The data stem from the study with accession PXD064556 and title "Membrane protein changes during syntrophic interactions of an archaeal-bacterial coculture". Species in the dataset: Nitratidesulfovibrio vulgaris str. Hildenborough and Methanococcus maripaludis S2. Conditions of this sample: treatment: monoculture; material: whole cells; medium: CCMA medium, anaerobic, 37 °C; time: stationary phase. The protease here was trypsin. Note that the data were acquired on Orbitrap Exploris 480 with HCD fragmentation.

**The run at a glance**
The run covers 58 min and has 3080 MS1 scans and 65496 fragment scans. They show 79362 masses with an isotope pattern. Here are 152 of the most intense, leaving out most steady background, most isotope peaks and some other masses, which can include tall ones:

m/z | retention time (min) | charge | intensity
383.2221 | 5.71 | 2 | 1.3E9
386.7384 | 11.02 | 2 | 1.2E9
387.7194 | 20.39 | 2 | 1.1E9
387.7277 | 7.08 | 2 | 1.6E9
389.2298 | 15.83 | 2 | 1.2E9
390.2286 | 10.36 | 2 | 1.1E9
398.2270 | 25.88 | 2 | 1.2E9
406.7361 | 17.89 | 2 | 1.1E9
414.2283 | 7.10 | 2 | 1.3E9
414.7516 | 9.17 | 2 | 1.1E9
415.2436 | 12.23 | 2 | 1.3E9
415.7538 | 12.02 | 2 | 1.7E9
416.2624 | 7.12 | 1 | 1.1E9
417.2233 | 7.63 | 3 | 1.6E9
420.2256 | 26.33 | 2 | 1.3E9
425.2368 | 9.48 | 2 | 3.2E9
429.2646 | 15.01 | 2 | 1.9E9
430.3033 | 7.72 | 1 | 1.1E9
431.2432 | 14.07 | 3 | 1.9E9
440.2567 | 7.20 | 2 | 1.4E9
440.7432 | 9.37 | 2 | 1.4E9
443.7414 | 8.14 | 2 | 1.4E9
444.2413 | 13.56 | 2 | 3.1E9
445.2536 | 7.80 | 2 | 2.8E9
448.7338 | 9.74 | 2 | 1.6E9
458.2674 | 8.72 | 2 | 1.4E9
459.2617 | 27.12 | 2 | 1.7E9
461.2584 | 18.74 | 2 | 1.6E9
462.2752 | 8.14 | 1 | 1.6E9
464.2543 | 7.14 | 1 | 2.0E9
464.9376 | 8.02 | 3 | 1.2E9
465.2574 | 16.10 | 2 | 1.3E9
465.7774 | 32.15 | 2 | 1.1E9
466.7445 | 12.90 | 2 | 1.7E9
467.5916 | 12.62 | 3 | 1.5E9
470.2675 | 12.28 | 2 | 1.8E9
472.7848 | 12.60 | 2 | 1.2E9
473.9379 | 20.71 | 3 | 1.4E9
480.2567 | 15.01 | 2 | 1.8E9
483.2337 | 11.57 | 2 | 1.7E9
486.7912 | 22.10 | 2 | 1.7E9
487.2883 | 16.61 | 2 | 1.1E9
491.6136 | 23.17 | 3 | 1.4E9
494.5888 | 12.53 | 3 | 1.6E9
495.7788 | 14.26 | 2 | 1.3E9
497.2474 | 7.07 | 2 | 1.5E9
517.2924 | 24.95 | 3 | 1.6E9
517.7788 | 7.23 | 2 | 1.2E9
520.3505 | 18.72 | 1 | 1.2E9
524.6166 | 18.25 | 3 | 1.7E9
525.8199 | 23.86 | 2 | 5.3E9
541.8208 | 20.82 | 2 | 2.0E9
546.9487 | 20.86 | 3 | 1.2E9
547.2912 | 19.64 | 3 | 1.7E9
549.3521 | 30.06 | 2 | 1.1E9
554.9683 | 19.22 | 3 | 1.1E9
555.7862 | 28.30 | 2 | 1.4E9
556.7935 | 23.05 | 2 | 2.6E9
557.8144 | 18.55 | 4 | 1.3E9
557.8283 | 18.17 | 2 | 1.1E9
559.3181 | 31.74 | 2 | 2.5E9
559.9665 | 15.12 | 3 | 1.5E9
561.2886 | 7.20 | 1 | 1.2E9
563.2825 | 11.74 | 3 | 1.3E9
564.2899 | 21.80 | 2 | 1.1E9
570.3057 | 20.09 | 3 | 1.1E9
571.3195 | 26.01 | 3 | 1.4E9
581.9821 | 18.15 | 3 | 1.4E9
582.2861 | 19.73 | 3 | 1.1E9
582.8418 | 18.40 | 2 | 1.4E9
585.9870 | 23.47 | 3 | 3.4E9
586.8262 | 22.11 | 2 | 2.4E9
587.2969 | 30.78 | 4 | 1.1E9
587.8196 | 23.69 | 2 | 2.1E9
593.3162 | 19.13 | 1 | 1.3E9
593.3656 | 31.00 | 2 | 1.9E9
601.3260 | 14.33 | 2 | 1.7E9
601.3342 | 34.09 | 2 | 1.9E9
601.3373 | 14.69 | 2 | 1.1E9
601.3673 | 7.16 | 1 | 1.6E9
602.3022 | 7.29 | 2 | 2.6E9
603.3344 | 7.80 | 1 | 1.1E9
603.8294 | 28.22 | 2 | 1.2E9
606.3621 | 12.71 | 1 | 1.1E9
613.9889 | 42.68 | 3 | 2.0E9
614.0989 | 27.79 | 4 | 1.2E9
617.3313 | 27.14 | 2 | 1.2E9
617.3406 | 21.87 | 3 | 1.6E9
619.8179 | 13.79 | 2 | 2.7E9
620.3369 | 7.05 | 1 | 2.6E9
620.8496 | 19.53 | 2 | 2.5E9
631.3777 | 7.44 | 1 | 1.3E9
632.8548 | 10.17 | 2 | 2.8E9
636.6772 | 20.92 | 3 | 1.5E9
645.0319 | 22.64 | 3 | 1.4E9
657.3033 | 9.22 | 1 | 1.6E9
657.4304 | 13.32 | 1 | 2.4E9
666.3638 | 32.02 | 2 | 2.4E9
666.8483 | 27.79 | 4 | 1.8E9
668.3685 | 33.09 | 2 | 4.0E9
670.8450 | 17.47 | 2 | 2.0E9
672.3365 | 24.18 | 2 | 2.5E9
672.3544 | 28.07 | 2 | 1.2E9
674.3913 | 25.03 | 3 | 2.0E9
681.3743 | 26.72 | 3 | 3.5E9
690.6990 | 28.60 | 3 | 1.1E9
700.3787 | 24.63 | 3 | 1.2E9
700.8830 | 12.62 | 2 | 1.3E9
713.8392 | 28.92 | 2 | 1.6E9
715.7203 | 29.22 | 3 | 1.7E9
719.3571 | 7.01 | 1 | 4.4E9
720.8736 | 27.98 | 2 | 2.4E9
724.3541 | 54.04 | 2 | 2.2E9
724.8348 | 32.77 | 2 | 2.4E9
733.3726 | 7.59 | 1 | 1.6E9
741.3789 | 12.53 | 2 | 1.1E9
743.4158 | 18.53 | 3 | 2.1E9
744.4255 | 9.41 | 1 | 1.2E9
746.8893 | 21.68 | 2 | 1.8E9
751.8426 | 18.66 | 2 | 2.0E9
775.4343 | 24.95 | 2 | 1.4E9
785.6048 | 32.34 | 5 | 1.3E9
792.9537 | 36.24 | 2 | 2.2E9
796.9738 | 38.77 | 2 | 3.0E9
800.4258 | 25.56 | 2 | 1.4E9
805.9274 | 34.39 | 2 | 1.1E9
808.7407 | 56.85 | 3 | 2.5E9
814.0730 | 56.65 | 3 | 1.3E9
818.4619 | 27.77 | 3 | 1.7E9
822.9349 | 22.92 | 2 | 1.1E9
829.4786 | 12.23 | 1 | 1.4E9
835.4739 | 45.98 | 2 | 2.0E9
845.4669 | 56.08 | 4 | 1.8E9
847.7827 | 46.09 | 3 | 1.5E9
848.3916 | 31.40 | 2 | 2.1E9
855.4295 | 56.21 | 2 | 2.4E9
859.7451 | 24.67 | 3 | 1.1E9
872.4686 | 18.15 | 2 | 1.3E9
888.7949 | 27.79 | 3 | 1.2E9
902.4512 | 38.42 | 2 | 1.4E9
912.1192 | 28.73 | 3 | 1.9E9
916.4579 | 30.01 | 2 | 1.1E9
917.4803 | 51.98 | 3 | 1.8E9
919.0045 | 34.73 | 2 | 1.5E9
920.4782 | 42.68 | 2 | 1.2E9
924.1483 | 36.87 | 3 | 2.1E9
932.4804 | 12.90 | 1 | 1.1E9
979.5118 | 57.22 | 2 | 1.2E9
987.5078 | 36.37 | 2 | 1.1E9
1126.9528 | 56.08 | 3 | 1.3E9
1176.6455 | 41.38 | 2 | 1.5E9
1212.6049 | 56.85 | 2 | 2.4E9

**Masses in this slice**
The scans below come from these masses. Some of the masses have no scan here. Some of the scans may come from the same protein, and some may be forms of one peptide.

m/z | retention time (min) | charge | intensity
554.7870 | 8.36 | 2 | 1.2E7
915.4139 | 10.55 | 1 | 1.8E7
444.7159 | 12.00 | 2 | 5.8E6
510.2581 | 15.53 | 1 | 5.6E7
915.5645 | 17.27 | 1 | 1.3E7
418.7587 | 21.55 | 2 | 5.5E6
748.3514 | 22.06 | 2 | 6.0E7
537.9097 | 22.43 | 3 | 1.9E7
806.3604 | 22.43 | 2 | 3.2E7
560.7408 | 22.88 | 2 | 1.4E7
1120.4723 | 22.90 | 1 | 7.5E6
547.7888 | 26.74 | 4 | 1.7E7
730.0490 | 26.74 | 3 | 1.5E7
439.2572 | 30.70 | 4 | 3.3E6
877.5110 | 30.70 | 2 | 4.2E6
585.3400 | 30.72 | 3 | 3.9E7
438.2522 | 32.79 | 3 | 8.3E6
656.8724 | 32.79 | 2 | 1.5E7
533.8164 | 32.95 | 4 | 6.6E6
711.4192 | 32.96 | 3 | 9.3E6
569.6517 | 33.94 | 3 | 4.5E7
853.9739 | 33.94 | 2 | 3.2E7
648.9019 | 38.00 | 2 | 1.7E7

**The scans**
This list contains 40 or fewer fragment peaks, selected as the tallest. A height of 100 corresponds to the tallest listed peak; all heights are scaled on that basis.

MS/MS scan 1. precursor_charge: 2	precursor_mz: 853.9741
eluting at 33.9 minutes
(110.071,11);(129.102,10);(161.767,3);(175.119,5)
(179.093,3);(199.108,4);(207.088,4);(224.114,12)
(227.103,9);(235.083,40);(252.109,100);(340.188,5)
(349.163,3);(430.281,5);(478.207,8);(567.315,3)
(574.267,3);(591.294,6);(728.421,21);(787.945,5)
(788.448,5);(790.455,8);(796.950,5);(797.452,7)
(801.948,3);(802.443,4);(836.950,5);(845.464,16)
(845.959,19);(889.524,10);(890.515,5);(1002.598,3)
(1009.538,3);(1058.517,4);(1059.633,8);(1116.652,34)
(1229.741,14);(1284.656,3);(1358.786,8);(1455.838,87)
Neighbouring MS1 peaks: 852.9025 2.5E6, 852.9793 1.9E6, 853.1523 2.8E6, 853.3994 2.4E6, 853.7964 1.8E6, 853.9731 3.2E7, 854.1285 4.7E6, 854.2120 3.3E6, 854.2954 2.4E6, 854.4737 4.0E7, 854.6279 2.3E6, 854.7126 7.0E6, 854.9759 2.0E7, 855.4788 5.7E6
Potential peptides:
#1 NHPEIGGLVNFVGVVR - 99%
Peak assignments:
m/z 252.109: b_2
m/z 1455.838: y_14
m/z 235.083: b_2-NH3
m/z 1116.652: y_11
m/z 728.421: y_14(2+)
m/z 845.959: p-NH3(2+) iso1
m/z 845.464: p-NH3(2+)
m/z 1229.741: y_12
m/z 224.114: a_2
m/z 110.071: imm H
m/z 889.524: y_8
m/z 227.103: int. PE
m/z 790.455: y_7
m/z 478.207: b_4
m/z 1358.786: y_13
m/z 1059.633: y_10
m/z 797.452: y_15(2+) iso1
m/z 591.294: b_5
m/z 340.188: int. PEI
m/z 788.448: y_15-NH3(2+)
m/z 796.950: y_15(2+)
m/z 787.945: y_15-H2O(2+)
m/z 175.119: y_1
m/z 430.281: y_4
m/z 199.108: int. PE-CO
m/z 567.315: int. PEIGGL
m/z 349.163: b_3
m/z 574.267: b_5-NH3
m/z 1002.598: y_9

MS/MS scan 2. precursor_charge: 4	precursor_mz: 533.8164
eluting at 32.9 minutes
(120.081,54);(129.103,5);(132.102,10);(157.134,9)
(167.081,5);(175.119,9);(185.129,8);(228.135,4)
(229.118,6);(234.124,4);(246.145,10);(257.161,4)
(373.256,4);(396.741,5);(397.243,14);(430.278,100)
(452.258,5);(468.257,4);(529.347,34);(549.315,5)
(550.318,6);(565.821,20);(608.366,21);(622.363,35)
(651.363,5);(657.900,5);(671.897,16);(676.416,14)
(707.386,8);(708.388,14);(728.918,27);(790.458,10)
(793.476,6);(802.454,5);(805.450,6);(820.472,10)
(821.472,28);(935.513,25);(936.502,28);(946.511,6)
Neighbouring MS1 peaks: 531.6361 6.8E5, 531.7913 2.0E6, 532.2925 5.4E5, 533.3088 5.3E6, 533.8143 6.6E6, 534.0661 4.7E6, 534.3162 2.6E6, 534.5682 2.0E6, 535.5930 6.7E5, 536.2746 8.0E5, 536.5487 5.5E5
Relative to scan 1, this peptide measures about 425.30 Da heavier. The peaks in common include scan 1's y_1, y_4 and y_7.
Potential peptides:
#1 ALLKNHPEIGGLVNFVGVVR - 99%
Peak assignments:
m/z 430.278: y_4
m/z 120.081: imm F
m/z 622.363: b_12(2+)
m/z 529.347: y_5
m/z 728.918: b_14(2+)
m/z 565.821: b_11(2+)
m/z 671.897: b_13(2+)
m/z 676.416: y_6
m/z 790.458: y_7
m/z 157.134: a_2
m/z 175.119: y_1
m/z 185.129: b_2
m/z 550.318: y_11-NH3(2+)
m/z 452.258: b_8(2+)
m/z 802.454: b_15(2+)
m/z 228.135: int. IGG
m/z 373.256: y_3
m/z 257.161: y_2-NH3

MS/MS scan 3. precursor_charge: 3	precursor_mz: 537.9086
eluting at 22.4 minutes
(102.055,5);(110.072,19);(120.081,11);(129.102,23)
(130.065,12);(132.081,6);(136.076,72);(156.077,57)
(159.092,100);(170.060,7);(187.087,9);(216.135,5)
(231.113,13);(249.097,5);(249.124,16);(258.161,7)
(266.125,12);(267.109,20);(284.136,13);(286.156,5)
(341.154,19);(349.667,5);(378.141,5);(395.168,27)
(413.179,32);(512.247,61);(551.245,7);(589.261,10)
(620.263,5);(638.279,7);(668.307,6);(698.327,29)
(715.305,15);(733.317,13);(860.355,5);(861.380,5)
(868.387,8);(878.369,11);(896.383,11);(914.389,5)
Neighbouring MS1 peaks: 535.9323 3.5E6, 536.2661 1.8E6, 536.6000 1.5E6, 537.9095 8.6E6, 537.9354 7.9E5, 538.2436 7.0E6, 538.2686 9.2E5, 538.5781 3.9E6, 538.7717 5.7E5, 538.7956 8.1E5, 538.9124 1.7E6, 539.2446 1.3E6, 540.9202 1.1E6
Potential peptides:
#1 EFSKDGSYWVEQH - 99%
Peak assignments:
m/z 159.092: imm W
m/z 136.076: imm Y
m/z 512.247: y_4
m/z 156.077: y_1
m/z 413.179: y_3
m/z 698.327: y_5
m/z 395.168: y_3-H2O
m/z 267.109: y_2-NH3
m/z 110.072: imm H
m/z 341.154: y_5-NH3(2+)
m/z 249.124: a_2
m/z 733.317: b_7-H2O
m/z 284.136: y_2
m/z 266.125: y_2-H2O
m/z 896.383: b_8-H2O
m/z 120.081: imm F
m/z 589.261: b_5-H2O
m/z 258.161: int. WV-CO
m/z 668.307: y_11(2+)
m/z 102.055: a_1
m/z 216.135: int. SK
m/z 349.667: y_5(2+)
m/z 286.156: int. WV
m/z 914.389: b_8

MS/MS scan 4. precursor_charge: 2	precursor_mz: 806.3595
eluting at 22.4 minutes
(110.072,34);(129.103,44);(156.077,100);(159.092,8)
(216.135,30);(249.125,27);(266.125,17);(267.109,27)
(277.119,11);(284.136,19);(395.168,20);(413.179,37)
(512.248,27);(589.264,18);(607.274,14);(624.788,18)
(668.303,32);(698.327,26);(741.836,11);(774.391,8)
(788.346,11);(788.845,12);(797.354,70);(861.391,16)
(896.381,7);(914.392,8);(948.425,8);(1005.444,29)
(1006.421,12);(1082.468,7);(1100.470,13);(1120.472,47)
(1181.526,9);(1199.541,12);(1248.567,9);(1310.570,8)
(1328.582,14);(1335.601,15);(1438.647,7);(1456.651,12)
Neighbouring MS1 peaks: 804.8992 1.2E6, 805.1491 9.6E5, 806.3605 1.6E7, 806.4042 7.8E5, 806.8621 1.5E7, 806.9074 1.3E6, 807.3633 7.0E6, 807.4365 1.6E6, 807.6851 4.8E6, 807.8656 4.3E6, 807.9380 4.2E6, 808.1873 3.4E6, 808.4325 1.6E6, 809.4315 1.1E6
The same neutral mass as scan 3, in a different charge state and at about the same time. Recurring here: that scan's b_8, y_1, y_2, y_3, y_4, y_5 and y_11(2+).
Potential peptides:
#1 EFSKDGSYWVEQH - 99%
Peak assignments:
m/z 156.077: y_1
m/z 797.354: p-H2O(2+)
m/z 1120.472: y_9
m/z 413.179: y_3
m/z 110.072: imm H
m/z 668.303: y_11(2+)
m/z 216.135: int. SK
m/z 1005.444: y_8
m/z 512.248: y_4
m/z 267.109: y_2-NH3
m/z 249.125: a_2
m/z 698.327: y_5
m/z 395.168: y_3-H2O
m/z 284.136: y_2
m/z 589.264: b_5-H2O
m/z 624.788: y_10(2+)
m/z 266.125: y_2-H2O
m/z 861.391: y_6
m/z 1335.601: y_11
m/z 607.274: b_5
m/z 1328.582: b_11
m/z 1100.470: b_9
m/z 1456.651: b_12
m/z 1199.541: b_10
m/z 277.119: b_2
m/z 741.836: y_12(2+)
m/z 1248.567: y_10
m/z 1181.526: b_10-H2O
m/z 914.392: b_8
m/z 159.092: imm W
m/z 948.425: y_7
m/z 1310.570: b_11-H2O
m/z 1082.468: b_9-H2O
m/z 896.381: b_8-H2O

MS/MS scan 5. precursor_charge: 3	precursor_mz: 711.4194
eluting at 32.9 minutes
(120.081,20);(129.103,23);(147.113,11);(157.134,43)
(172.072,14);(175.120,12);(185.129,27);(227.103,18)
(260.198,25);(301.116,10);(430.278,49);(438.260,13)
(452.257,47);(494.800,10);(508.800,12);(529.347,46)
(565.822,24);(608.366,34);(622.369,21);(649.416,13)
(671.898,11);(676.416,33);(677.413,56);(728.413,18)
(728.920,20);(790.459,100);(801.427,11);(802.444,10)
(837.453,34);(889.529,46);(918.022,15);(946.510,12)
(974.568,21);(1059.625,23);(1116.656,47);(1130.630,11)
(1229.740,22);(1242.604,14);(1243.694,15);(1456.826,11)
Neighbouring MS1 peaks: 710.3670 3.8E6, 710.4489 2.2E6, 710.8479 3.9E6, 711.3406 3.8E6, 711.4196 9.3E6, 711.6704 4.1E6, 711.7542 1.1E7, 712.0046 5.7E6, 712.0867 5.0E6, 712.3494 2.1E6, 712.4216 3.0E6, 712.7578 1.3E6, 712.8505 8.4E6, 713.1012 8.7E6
The same neutral mass as scan 2, in a different charge state and at about the same time. Shared peaks include that scan's b_12(2+), b_13(2+), b_14(2+), y_1, y_4, y_5, y_6 and y_7.
Potential peptides:
#1 ALLKNHPEIGGLVNFVGVVR - 99%
Peak assignments:
m/z 790.459: y_7
m/z 677.413: b_6
m/z 430.278: y_4
m/z 1116.656: y_11
m/z 452.257: b_8(2+)
m/z 529.347: y_5
m/z 889.529: y_8
m/z 157.134: a_2
m/z 676.416: y_6
m/z 185.129: b_2
m/z 565.822: b_11(2+)
m/z 1059.625: y_10
m/z 1229.740: y_12
m/z 974.568: y_18(2+)
m/z 622.369: b_12(2+)
m/z 728.920: b_14(2+)
m/z 120.081: imm F
m/z 227.103: int. PE
m/z 918.022: y_17(2+)
m/z 649.416: a_6
m/z 175.120: y_1
m/z 508.800: b_9(2+)
m/z 671.898: b_13(2+)
m/z 1130.630: b_11
m/z 1456.826: b_14

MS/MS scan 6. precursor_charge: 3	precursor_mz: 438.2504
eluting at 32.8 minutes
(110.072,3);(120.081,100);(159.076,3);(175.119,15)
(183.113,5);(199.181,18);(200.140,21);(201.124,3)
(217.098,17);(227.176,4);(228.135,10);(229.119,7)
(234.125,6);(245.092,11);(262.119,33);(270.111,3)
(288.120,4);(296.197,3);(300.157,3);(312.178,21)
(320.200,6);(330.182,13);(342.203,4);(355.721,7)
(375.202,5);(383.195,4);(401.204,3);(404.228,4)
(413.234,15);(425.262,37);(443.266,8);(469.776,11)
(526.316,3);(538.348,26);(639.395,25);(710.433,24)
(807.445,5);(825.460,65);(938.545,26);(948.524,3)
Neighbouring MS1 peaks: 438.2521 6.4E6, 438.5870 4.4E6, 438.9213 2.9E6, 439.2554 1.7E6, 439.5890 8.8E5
Potential peptides:
#1 FNIIDATLIHR - 99%
Peak assignments:
m/z 120.081: imm F
m/z 825.460: y_7
m/z 425.262: y_3
m/z 262.119: b_2
m/z 538.348: y_4
m/z 938.545: y_8
m/z 639.395: y_5
m/z 710.433: y_6
m/z 312.178: y_2
m/z 200.140: int. NI-CO
m/z 199.181: int. II-CO
m/z 175.119: y_1
m/z 413.234: y_7(2+)
m/z 469.776: y_8(2+)
m/z 245.092: b_2-NH3
m/z 228.135: int. NI
m/z 229.119: int. ID
m/z 355.721: y_6(2+)
m/z 320.200: y_5(2+)
m/z 234.125: a_2
m/z 807.445: y_7-H2O
m/z 375.202: b_3
m/z 227.176: int. II
m/z 404.228: y_7-H2O(2+)
m/z 288.120: int. DAT
m/z 342.203: int. IID
m/z 110.072: imm H
m/z 270.111: int. DAT-H2O
m/z 401.204: int. IDAT
m/z 201.124: int. ID-CO
m/z 300.157: int. IDA
m/z 526.316: y_9(2+)

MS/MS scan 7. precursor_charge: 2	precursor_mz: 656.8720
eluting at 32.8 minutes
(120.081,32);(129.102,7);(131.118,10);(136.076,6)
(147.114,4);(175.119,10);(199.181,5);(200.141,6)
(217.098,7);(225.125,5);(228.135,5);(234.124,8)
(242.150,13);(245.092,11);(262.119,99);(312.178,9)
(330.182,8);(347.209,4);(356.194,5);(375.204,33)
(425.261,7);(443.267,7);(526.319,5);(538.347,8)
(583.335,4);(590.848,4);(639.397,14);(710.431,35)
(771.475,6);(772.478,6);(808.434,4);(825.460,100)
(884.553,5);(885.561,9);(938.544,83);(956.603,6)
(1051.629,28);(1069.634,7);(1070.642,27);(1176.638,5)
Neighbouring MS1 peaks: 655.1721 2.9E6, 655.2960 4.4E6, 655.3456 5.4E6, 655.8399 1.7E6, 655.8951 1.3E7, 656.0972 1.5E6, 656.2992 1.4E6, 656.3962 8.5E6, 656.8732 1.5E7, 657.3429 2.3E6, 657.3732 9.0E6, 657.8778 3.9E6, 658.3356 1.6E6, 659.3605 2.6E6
Same neutral mass as scan 6, in a different charge state and at about the same time. Shared peaks include that scan's y_2, y_3, y_4, y_5, y_6, y_7, y_8 and y_9(2+).
Potential peptides:
#1 FNIIDATLIHR - 99%
Peak assignments:
m/z 825.460: y_7
m/z 262.119: b_2
m/z 938.544: y_8
m/z 710.431: y_6
m/z 375.204: b_3
m/z 120.081: imm F
m/z 1051.629: y_9
m/z 639.397: y_5
m/z 245.092: b_2-NH3
m/z 175.119: y_1
m/z 312.178: y_2
m/z 234.124: a_2
m/z 538.347: y_4
m/z 425.261: y_3
m/z 200.141: int. NI-CO
m/z 228.135: int. NI
m/z 526.319: y_9(2+)
m/z 347.209: a_3
m/z 808.434: y_7-NH3
m/z 583.335: y_10(2+)
Likely also present: LQNALNNLGLLK, 2+, precursor 655.90. Ions: y_1 147.114, b_2 242.150, b_3 356.194, y_7 771.475, y_8 884.553, y_10 1069.634

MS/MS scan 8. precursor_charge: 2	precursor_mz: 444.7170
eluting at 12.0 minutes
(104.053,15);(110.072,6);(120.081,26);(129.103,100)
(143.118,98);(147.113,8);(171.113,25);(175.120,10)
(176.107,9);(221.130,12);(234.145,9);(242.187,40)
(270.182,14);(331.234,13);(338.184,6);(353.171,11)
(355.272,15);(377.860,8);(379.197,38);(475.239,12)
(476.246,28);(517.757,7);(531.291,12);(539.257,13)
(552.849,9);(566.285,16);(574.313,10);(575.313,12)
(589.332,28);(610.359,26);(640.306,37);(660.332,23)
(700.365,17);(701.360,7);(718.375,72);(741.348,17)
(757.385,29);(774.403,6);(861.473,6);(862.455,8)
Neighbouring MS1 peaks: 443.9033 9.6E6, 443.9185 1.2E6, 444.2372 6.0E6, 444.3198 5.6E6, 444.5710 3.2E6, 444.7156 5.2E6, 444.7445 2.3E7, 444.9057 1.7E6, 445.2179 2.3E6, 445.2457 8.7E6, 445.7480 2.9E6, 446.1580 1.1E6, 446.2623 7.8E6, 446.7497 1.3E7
Potential peptides:
#1 FTTSYNR - 85%
#2 MPEEINR - 5%
The evidence is split between these peptides.
Peak assignments (first sequence):
m/z 640.306: y_5
m/z 120.081: imm F
m/z 741.348: y_6
m/z 539.257: y_4
m/z 221.130: a_2
m/z 175.120: y_1

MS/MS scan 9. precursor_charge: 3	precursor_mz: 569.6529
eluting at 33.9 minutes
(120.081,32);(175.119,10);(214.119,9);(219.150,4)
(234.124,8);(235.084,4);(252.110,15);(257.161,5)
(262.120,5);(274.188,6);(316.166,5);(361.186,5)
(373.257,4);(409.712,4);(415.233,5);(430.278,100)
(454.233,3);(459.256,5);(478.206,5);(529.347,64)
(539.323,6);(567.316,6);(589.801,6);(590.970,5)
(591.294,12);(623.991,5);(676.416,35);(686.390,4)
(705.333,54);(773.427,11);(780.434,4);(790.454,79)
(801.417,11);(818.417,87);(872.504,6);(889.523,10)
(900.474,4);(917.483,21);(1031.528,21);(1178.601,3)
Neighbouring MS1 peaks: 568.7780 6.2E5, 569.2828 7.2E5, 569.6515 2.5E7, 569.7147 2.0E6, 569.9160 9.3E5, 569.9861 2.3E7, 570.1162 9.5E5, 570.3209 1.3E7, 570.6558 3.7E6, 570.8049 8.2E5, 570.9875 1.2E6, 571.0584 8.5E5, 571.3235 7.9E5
Same neutral mass as scan 1, in a different charge state and at about the same time. Shared peaks include that scan's b_2, b_4, b_5, y_1, y_4, y_7 and y_8.
Potential peptides:
#1 NHPEIGGLVNFVGVVR - 99%
Peak assignments:
m/z 430.278: y_4
m/z 818.417: b_8
m/z 790.454: y_7
m/z 529.347: y_5
m/z 705.333: b_7
m/z 676.416: y_6
m/z 120.081: imm F
m/z 917.483: b_9
m/z 1031.528: b_10
m/z 252.110: b_2
m/z 591.294: b_5
m/z 773.427: y_7-NH3
m/z 175.119: y_1
m/z 889.523: y_8
m/z 214.119: int. VN
m/z 234.124: int. NF-CO
m/z 872.504: y_8-NH3
m/z 567.316: int. PEIGGL
m/z 589.801: b_11(2+)
m/z 274.188: y_2
m/z 478.206: b_4
m/z 257.161: y_2-NH3
m/z 262.120: int. NF
m/z 361.186: int. VNF
m/z 409.712: b_8(2+)
m/z 373.257: y_3
m/z 235.084: b_2-NH3
m/z 1178.601: b_11
m/z 454.233: int. PEIGG

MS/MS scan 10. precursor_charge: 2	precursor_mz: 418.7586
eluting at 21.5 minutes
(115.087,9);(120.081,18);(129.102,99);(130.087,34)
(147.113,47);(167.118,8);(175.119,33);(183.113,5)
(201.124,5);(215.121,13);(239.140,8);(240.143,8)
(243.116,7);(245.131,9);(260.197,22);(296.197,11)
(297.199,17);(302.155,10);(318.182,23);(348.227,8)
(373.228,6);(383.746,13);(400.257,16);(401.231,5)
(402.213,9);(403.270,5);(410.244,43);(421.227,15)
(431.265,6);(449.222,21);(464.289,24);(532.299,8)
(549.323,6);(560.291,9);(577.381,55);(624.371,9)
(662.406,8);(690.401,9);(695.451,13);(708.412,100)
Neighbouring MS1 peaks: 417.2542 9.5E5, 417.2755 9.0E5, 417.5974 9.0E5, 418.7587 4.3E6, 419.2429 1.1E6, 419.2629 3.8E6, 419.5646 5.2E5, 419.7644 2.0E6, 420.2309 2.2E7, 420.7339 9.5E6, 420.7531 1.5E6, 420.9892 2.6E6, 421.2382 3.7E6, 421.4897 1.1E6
Potential peptides:
#1 KMLGFIK - 99%
Peak assignments:
m/z 708.412: y_6
m/z 129.102: y_1-H2O
m/z 147.113: y_1
m/z 410.244: p-NH3(2+)
m/z 130.087: y_1-NH3
m/z 464.289: y_4
m/z 318.182: int. LGF
m/z 260.197: y_2
m/z 449.222: int. MLGF
m/z 120.081: imm F
m/z 302.155: int. MLG
m/z 560.291: b_5-NH3
m/z 690.401: b_6
m/z 245.131: int. ML
m/z 662.406: a_6
m/z 243.116: b_2-NH3
m/z 373.228: b_3
m/z 431.265: int. LGFI

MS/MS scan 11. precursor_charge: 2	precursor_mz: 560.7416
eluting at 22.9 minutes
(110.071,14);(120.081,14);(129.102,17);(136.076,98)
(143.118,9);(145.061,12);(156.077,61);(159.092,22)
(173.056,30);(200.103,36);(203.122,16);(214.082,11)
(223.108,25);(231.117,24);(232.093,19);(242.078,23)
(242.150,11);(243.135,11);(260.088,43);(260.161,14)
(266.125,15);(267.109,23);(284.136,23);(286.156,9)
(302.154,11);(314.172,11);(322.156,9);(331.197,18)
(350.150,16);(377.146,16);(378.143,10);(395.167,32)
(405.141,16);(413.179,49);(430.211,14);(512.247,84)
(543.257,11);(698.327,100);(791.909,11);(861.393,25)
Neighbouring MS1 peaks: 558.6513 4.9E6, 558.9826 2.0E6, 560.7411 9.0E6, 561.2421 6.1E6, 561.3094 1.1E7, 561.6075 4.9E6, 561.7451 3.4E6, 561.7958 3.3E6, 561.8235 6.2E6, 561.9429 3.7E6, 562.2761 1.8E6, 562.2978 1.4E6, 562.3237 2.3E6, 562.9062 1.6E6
Compared with scan 3, this peptide measures about 491.24 Da lighter. Shared peaks include scan 3's y_1, y_2, y_3, y_4 and y_5.
Potential peptides:
#1 DGSYWVEQH - 99%
Peak assignments:
m/z 698.327: y_5
m/z 136.076: imm Y
m/z 512.247: y_4
m/z 156.077: y_1
m/z 413.179: y_3
m/z 260.088: b_3
m/z 395.167: y_3-H2O
m/z 173.056: b_2
m/z 861.393: y_6
m/z 267.109: y_2-NH3
m/z 284.136: y_2
m/z 242.078: b_3-H2O
m/z 159.092: imm W
m/z 232.093: a_3
m/z 405.141: b_4-H2O
m/z 350.150: int. YW
m/z 266.125: y_2-H2O
m/z 110.071: imm H
m/z 145.061: a_2
m/z 543.257: int. WVEQ
m/z 322.156: int. YW-CO
m/z 286.156: int. WV

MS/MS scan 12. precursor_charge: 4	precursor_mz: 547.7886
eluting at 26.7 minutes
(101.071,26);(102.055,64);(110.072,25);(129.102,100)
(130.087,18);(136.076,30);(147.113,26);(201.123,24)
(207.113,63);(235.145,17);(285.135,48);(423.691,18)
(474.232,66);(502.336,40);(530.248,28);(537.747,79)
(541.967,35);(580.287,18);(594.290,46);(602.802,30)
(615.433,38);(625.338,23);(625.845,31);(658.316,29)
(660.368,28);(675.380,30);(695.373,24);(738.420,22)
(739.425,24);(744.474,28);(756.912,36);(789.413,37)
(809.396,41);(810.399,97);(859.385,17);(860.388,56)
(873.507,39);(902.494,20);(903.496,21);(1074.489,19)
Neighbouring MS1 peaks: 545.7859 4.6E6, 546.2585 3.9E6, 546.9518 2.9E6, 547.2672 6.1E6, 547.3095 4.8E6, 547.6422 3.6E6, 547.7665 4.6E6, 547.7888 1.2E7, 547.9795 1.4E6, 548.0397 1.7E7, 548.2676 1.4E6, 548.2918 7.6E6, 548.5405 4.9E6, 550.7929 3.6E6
Potential peptides:
#1 STHNKYDIDLQEELNKIK - 90%
Peak assignments:
m/z 129.102: y_1-H2O
m/z 537.747: b_9(2+)
m/z 102.055: imm E
m/z 594.290: b_10(2+)
m/z 502.336: y_4
m/z 873.507: y_7
m/z 136.076: imm Y
m/z 658.316: b_11(2+)
m/z 101.071: imm Q
m/z 147.113: y_1
m/z 110.072: imm H
m/z 1074.489: b_9
m/z 423.691: b_7(2+)
m/z 130.087: y_1-NH3
Likely also present: KYVYALLEIDKER, 3+, precursor 547.31. Ions: b_5 625.338, y_5 660.368, b_6 738.420, y_6 789.413, y_7 902.494

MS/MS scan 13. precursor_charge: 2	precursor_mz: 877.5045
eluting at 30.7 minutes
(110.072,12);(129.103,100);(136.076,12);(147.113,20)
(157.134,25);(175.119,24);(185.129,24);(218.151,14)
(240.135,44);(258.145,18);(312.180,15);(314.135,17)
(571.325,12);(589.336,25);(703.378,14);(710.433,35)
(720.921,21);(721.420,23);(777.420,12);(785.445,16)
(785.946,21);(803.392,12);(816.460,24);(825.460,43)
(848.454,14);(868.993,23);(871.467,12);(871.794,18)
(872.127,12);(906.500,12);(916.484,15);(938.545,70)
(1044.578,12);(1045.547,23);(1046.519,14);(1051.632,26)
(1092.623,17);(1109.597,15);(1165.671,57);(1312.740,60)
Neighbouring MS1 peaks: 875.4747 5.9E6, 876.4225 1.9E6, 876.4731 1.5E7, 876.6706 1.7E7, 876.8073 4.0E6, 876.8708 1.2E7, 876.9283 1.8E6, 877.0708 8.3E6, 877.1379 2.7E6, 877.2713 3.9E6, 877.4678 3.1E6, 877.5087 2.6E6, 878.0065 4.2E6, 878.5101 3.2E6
Relative to scan 7, this peptide measures about 441.27 Da heavier. Shared peaks include that scan's y_1, y_2, y_6, y_7, y_8 and y_9. Moved by the same mass: scan 7's b_2 to 703.378 (b_6 here), b_3 to 816.460 (b_7 here).
Potential peptides:
#1 AIEKFNIIDATLIHR - 99%
Peak assignments:
m/z 938.545: y_8
m/z 1312.740: y_11
m/z 1165.671: y_10
m/z 240.135: int. EK-H2O
m/z 825.460: y_7
m/z 710.433: y_6
m/z 1051.632: y_9
m/z 157.134: a_2
m/z 589.336: b_5
m/z 175.119: y_1
m/z 185.129: b_2
m/z 816.460: b_7
m/z 868.993: p-NH3(2+)
m/z 721.420: y_12(2+) iso1
m/z 720.921: y_12(2+)
m/z 785.946: y_13(2+) iso1
m/z 258.145: int. EK
m/z 785.445: y_13(2+)
m/z 312.180: y_2
m/z 703.378: b_6
m/z 110.072: imm H
m/z 571.325: b_5-H2O
m/z 1044.578: b_9

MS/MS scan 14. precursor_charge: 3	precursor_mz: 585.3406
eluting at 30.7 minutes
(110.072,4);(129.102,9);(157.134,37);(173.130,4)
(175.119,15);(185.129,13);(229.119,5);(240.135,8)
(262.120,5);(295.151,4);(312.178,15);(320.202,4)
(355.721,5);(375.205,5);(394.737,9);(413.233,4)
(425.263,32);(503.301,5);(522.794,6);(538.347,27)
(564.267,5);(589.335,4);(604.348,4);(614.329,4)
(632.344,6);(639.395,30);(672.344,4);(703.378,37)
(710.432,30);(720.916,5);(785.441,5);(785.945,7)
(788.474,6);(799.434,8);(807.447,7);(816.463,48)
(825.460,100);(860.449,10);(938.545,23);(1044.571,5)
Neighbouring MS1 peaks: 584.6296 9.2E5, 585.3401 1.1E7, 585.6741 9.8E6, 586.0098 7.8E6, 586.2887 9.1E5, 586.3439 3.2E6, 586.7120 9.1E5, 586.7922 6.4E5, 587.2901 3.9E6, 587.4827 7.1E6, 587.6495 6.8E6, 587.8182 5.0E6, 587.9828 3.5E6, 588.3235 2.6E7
The same neutral mass as scan 13, at another charge and at about the same time. Shared peaks include scan 13's b_9, y_1, y_2, y_6, y_7, y_8, y_12(2+) and y_13(2+).
Potential peptides:
#1 AIEKFNIIDATLIHR - 99%
Peak assignments:
m/z 825.460: y_7
m/z 816.463: b_7
m/z 157.134: a_2
m/z 703.378: b_6
m/z 425.263: y_3
m/z 639.395: y_5
m/z 710.432: y_6
m/z 538.347: y_4
m/z 938.545: y_8
m/z 312.178: y_2
m/z 175.119: y_1
m/z 185.129: b_2
m/z 799.434: b_7-NH3
m/z 807.447: y_7-H2O
m/z 785.945: y_13(2+) iso1
m/z 522.794: b_9(2+)
m/z 1044.571: b_9
m/z 229.119: int. ID
m/z 720.916: y_12(2+)
m/z 785.441: y_13(2+)
m/z 262.120: int. FN
m/z 503.301: int. KFNI
m/z 355.721: y_6(2+)
m/z 375.205: int. FNI
m/z 110.072: imm H
m/z 589.335: b_5
m/z 413.233: y_7(2+)
m/z 320.202: y_5(2+)
m/z 295.151: y_2-NH3

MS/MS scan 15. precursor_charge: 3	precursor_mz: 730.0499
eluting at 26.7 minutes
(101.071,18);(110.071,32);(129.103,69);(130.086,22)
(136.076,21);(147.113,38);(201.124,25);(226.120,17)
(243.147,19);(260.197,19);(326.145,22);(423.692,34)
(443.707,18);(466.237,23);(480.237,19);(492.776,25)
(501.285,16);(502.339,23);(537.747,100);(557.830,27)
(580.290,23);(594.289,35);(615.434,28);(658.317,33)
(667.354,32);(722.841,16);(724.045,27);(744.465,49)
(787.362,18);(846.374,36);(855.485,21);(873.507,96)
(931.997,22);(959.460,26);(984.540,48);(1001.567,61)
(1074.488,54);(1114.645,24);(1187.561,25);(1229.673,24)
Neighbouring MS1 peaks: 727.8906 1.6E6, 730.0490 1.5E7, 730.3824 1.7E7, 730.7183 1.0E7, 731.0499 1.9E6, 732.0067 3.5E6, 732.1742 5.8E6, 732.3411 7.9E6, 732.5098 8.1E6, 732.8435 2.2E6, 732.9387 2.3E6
Same neutral mass as scan 12, at another charge and at about the same time. Recurring here: scan 12's b_7(2+), b_9, b_9(2+), b_10(2+), b_11(2+), y_1, y_4 and y_7.
Potential peptides:
#1 STHNKYDIDLQEELNKIK - 99%
Peak assignments:
m/z 537.747: b_9(2+)
m/z 873.507: y_7
m/z 129.103: y_1-H2O
m/z 1001.567: y_8
m/z 1074.488: b_9
m/z 744.465: y_6
m/z 984.540: y_8-NH3
m/z 147.113: y_1
m/z 846.374: b_7
m/z 594.289: b_10(2+)
m/z 423.692: b_7(2+)
m/z 658.317: b_11(2+)
m/z 110.071: imm H
m/z 667.354: y_16(3+)
m/z 557.830: y_9(2+)
m/z 724.045: p-H2O(3+)
m/z 959.460: b_8
m/z 492.776: y_8-NH3(2+)
m/z 1187.561: b_10
m/z 1229.673: y_10
m/z 1114.645: y_9
m/z 502.339: y_4
m/z 326.145: b_3
m/z 931.997: y_15(2+)
m/z 130.086: y_1-NH3
m/z 136.076: imm Y
m/z 480.237: b_8(2+)
m/z 243.147: int. NK
m/z 260.197: y_2
m/z 101.071: imm Q
m/z 787.362: b_13(2+)
m/z 722.841: b_12(2+)
m/z 501.285: y_8(2+)

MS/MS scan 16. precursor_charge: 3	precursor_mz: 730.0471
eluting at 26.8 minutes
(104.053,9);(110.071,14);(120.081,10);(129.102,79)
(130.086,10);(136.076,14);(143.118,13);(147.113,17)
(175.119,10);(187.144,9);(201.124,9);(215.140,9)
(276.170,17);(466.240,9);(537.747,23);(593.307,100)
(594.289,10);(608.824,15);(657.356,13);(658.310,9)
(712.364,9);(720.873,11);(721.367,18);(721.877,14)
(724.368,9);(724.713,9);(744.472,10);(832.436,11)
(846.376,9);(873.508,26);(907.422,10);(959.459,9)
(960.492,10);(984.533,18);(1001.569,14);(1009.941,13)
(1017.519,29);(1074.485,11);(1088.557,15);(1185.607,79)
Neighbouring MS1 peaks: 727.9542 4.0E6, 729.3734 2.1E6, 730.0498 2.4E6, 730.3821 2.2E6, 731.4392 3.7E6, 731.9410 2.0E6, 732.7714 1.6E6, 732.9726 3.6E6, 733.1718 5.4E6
The same neutral mass as scan 12, at another charge and at about the same time. Recurring here: scan 12's b_9, b_9(2+), b_10(2+), y_1 and y_7.
Potential peptides:
#1 STHNKYDIDLQEELNKIK - 90%
Peak assignments:
m/z 129.102: y_1-H2O
m/z 873.508: y_7
m/z 537.747: b_9(2+)
m/z 984.533: y_8-NH3
m/z 147.113: y_1
m/z 110.071: imm H
m/z 1001.569: y_8
m/z 136.076: imm Y
m/z 1074.485: b_9
m/z 594.289: b_10(2+)
m/z 130.086: y_1-NH3
m/z 724.368: p-NH3(3+)
m/z 846.376: b_7
m/z 959.459: b_8

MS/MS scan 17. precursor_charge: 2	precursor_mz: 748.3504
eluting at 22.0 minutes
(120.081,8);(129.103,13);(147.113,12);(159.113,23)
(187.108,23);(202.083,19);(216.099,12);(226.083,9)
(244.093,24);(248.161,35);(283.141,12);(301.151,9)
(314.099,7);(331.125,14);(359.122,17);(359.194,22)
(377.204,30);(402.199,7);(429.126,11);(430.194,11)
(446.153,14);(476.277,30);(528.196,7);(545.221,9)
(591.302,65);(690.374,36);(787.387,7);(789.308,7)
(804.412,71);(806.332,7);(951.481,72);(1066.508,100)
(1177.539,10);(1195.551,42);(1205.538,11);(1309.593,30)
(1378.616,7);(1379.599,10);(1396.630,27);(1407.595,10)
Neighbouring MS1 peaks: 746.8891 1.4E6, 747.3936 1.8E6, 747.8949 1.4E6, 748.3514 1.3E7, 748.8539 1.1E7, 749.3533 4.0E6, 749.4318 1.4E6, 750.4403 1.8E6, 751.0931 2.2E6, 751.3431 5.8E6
Potential peptides:
#1 VSNEDFNVDVETK - 99%
Peak assignments:
m/z 1066.508: y_9
m/z 951.481: y_8
m/z 804.412: y_7
m/z 591.302: y_5
m/z 1195.551: y_10
m/z 690.374: y_6
m/z 248.161: y_2
m/z 476.277: y_4
m/z 377.204: y_3
m/z 1309.593: y_11
m/z 1396.630: y_12
m/z 244.093: int. NE
m/z 159.113: a_2
m/z 187.108: b_2
m/z 359.194: y_3-H2O
m/z 202.083: int. SN
m/z 359.122: int. NED
m/z 331.125: int. SNE
m/z 446.153: int. SNED
m/z 129.103: y_1-H2O
m/z 147.113: y_1
m/z 216.099: int. NE-CO
m/z 283.141: b_3-H2O
m/z 430.194: b_4
m/z 1177.539: y_10-H2O
m/z 1379.599: y_12-NH3
m/z 301.151: b_3
m/z 545.221: b_5
m/z 226.083: int. NE-H2O
m/z 120.081: imm F
m/z 789.308: b_7-NH3
m/z 787.387: y_7-NH3
m/z 402.199: a_4
m/z 528.196: b_5-NH3
m/z 806.332: b_7
m/z 1378.616: y_12-H2O

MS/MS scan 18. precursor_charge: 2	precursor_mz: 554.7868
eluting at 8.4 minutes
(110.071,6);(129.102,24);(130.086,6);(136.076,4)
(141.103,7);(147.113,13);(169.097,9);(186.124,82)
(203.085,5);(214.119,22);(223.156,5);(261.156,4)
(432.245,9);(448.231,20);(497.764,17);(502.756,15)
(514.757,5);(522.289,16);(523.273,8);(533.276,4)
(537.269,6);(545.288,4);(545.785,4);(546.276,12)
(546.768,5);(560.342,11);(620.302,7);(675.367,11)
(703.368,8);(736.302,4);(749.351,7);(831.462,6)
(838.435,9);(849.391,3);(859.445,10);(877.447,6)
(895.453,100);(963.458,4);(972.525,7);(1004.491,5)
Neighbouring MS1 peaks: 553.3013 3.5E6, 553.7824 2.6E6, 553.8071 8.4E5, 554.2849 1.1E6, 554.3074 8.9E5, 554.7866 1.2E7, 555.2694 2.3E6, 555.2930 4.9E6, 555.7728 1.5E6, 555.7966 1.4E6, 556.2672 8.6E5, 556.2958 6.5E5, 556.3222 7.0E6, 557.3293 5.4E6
Potential peptides:
#1 NVGYDKGVEK - 99%
Peak assignments:
m/z 895.453: y_8
m/z 186.124: a_2
m/z 129.102: y_1-H2O
m/z 214.119: b_2
m/z 448.231: y_8(2+)
m/z 497.764: y_9(2+)
m/z 147.113: y_1
m/z 546.276: p-NH3(2+)
m/z 560.342: y_5
m/z 675.367: y_6
m/z 432.245: y_4
m/z 838.435: y_7
m/z 130.086: y_1-NH3
m/z 877.447: y_8-H2O
m/z 545.785: p-H2O(2+)
m/z 136.076: imm Y
Likely also present: M[+15.9949]MKAEELNK, 2+, precursor 555.27. Ions: y_2 261.156, y_6 703.368, b_6 736.302, y_7 831.462, b_7 849.391

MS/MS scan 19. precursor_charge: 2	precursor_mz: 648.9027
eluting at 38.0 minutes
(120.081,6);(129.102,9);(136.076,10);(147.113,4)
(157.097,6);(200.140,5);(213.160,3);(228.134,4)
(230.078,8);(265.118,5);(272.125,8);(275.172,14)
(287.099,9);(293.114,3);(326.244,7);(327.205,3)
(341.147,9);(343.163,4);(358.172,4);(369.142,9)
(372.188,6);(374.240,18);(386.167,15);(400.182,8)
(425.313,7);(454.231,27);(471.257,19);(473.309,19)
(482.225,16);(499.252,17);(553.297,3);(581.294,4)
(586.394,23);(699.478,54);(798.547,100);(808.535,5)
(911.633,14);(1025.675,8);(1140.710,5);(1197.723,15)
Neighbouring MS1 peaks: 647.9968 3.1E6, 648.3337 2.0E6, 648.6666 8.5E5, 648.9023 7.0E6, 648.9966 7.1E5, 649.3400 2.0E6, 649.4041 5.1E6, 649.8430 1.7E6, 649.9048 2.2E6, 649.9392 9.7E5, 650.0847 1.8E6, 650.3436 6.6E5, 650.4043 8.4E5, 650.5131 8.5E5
Potential peptides:
#1 VGDNIVLIVVGAK - 99%
Peak assignments:
m/z 798.547: y_8
m/z 699.478: y_7
m/z 586.394: y_6
m/z 471.257: a_5
m/z 473.309: y_5
m/z 374.240: y_4
m/z 499.252: b_5
m/z 482.225: b_5-NH3
m/z 386.167: b_4
m/z 1197.723: y_12
m/z 275.172: y_3
m/z 911.633: y_9
m/z 369.142: b_4-NH3
m/z 129.102: a_2
m/z 287.099: int. GDN
m/z 1025.675: y_10
m/z 272.125: b_3
m/z 400.182: int. GDNI
m/z 230.078: int. DN
m/z 425.313: int. VLIV
m/z 326.244: int. IVL
m/z 157.097: b_2
m/z 1140.710: y_11
m/z 200.140: y_2-H2O
m/z 581.294: b_6-NH3
m/z 358.172: a_4
m/z 228.134: int. NI
m/z 343.163: int. DNI
m/z 147.113: y_1
m/z 213.160: int. IV
m/z 327.205: int. NIV

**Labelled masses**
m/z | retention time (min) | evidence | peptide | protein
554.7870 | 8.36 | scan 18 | NVGYDKGVEK | moaE
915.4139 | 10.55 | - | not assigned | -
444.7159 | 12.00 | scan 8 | FTTSYNR | Uncharacterized protein (Q6LYK0)
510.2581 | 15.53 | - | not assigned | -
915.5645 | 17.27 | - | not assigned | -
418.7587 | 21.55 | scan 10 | KMLGFIK | Uncharacterized protein (Q6LYK0)
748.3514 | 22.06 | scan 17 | VSNEDFNVDVETK | moaE
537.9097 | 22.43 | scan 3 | EFSKDGSYWVEQH | moaE
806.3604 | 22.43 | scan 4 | EFSKDGSYWVEQH | moaE
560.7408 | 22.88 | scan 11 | DGSYWVEQH | moaE
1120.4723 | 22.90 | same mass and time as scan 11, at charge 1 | DGSYWVEQH | moaE
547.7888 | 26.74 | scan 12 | STHNKYDIDLQEELNKIK | Uncharacterized protein (Q6LYK0)
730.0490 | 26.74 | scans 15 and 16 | STHNKYDIDLQEELNKIK | Uncharacterized protein (Q6LYK0)
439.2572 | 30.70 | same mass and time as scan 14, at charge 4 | AIEKFNIIDATLIHR | moaE
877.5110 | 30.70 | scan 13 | AIEKFNIIDATLIHR | moaE
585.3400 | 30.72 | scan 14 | AIEKFNIIDATLIHR | moaE
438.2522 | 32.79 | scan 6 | FNIIDATLIHR | moaE
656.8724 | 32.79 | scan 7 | FNIIDATLIHR | moaE
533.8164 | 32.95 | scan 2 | ALLKNHPEIGGLVNFVGVVR | moaE
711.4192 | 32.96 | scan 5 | ALLKNHPEIGGLVNFVGVVR | moaE
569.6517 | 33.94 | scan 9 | NHPEIGGLVNFVGVVR | moaE
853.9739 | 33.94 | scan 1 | NHPEIGGLVNFVGVVR | moaE
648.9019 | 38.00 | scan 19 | VGDNIVLIVVGAK | moaE

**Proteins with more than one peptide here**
- Scans 1, 2, 3, 4, 5, 6, 7, 9, 11, 13, 14, 17, 18 and 19: 9 peptides of Molybdopterin biosynthesis MoaE (moaE, Q6LXW1). These scans cover residues 4-46, 71-85, 91-103 and 129-141 of its 141 residues.
- Scans 8, 10, 12, 15 and 16: 3 peptides of Uncharacterized protein (MMP0991, Q6LYK0). These scans cover residues 405-422, 481-487 and 520-526 of its 528 residues.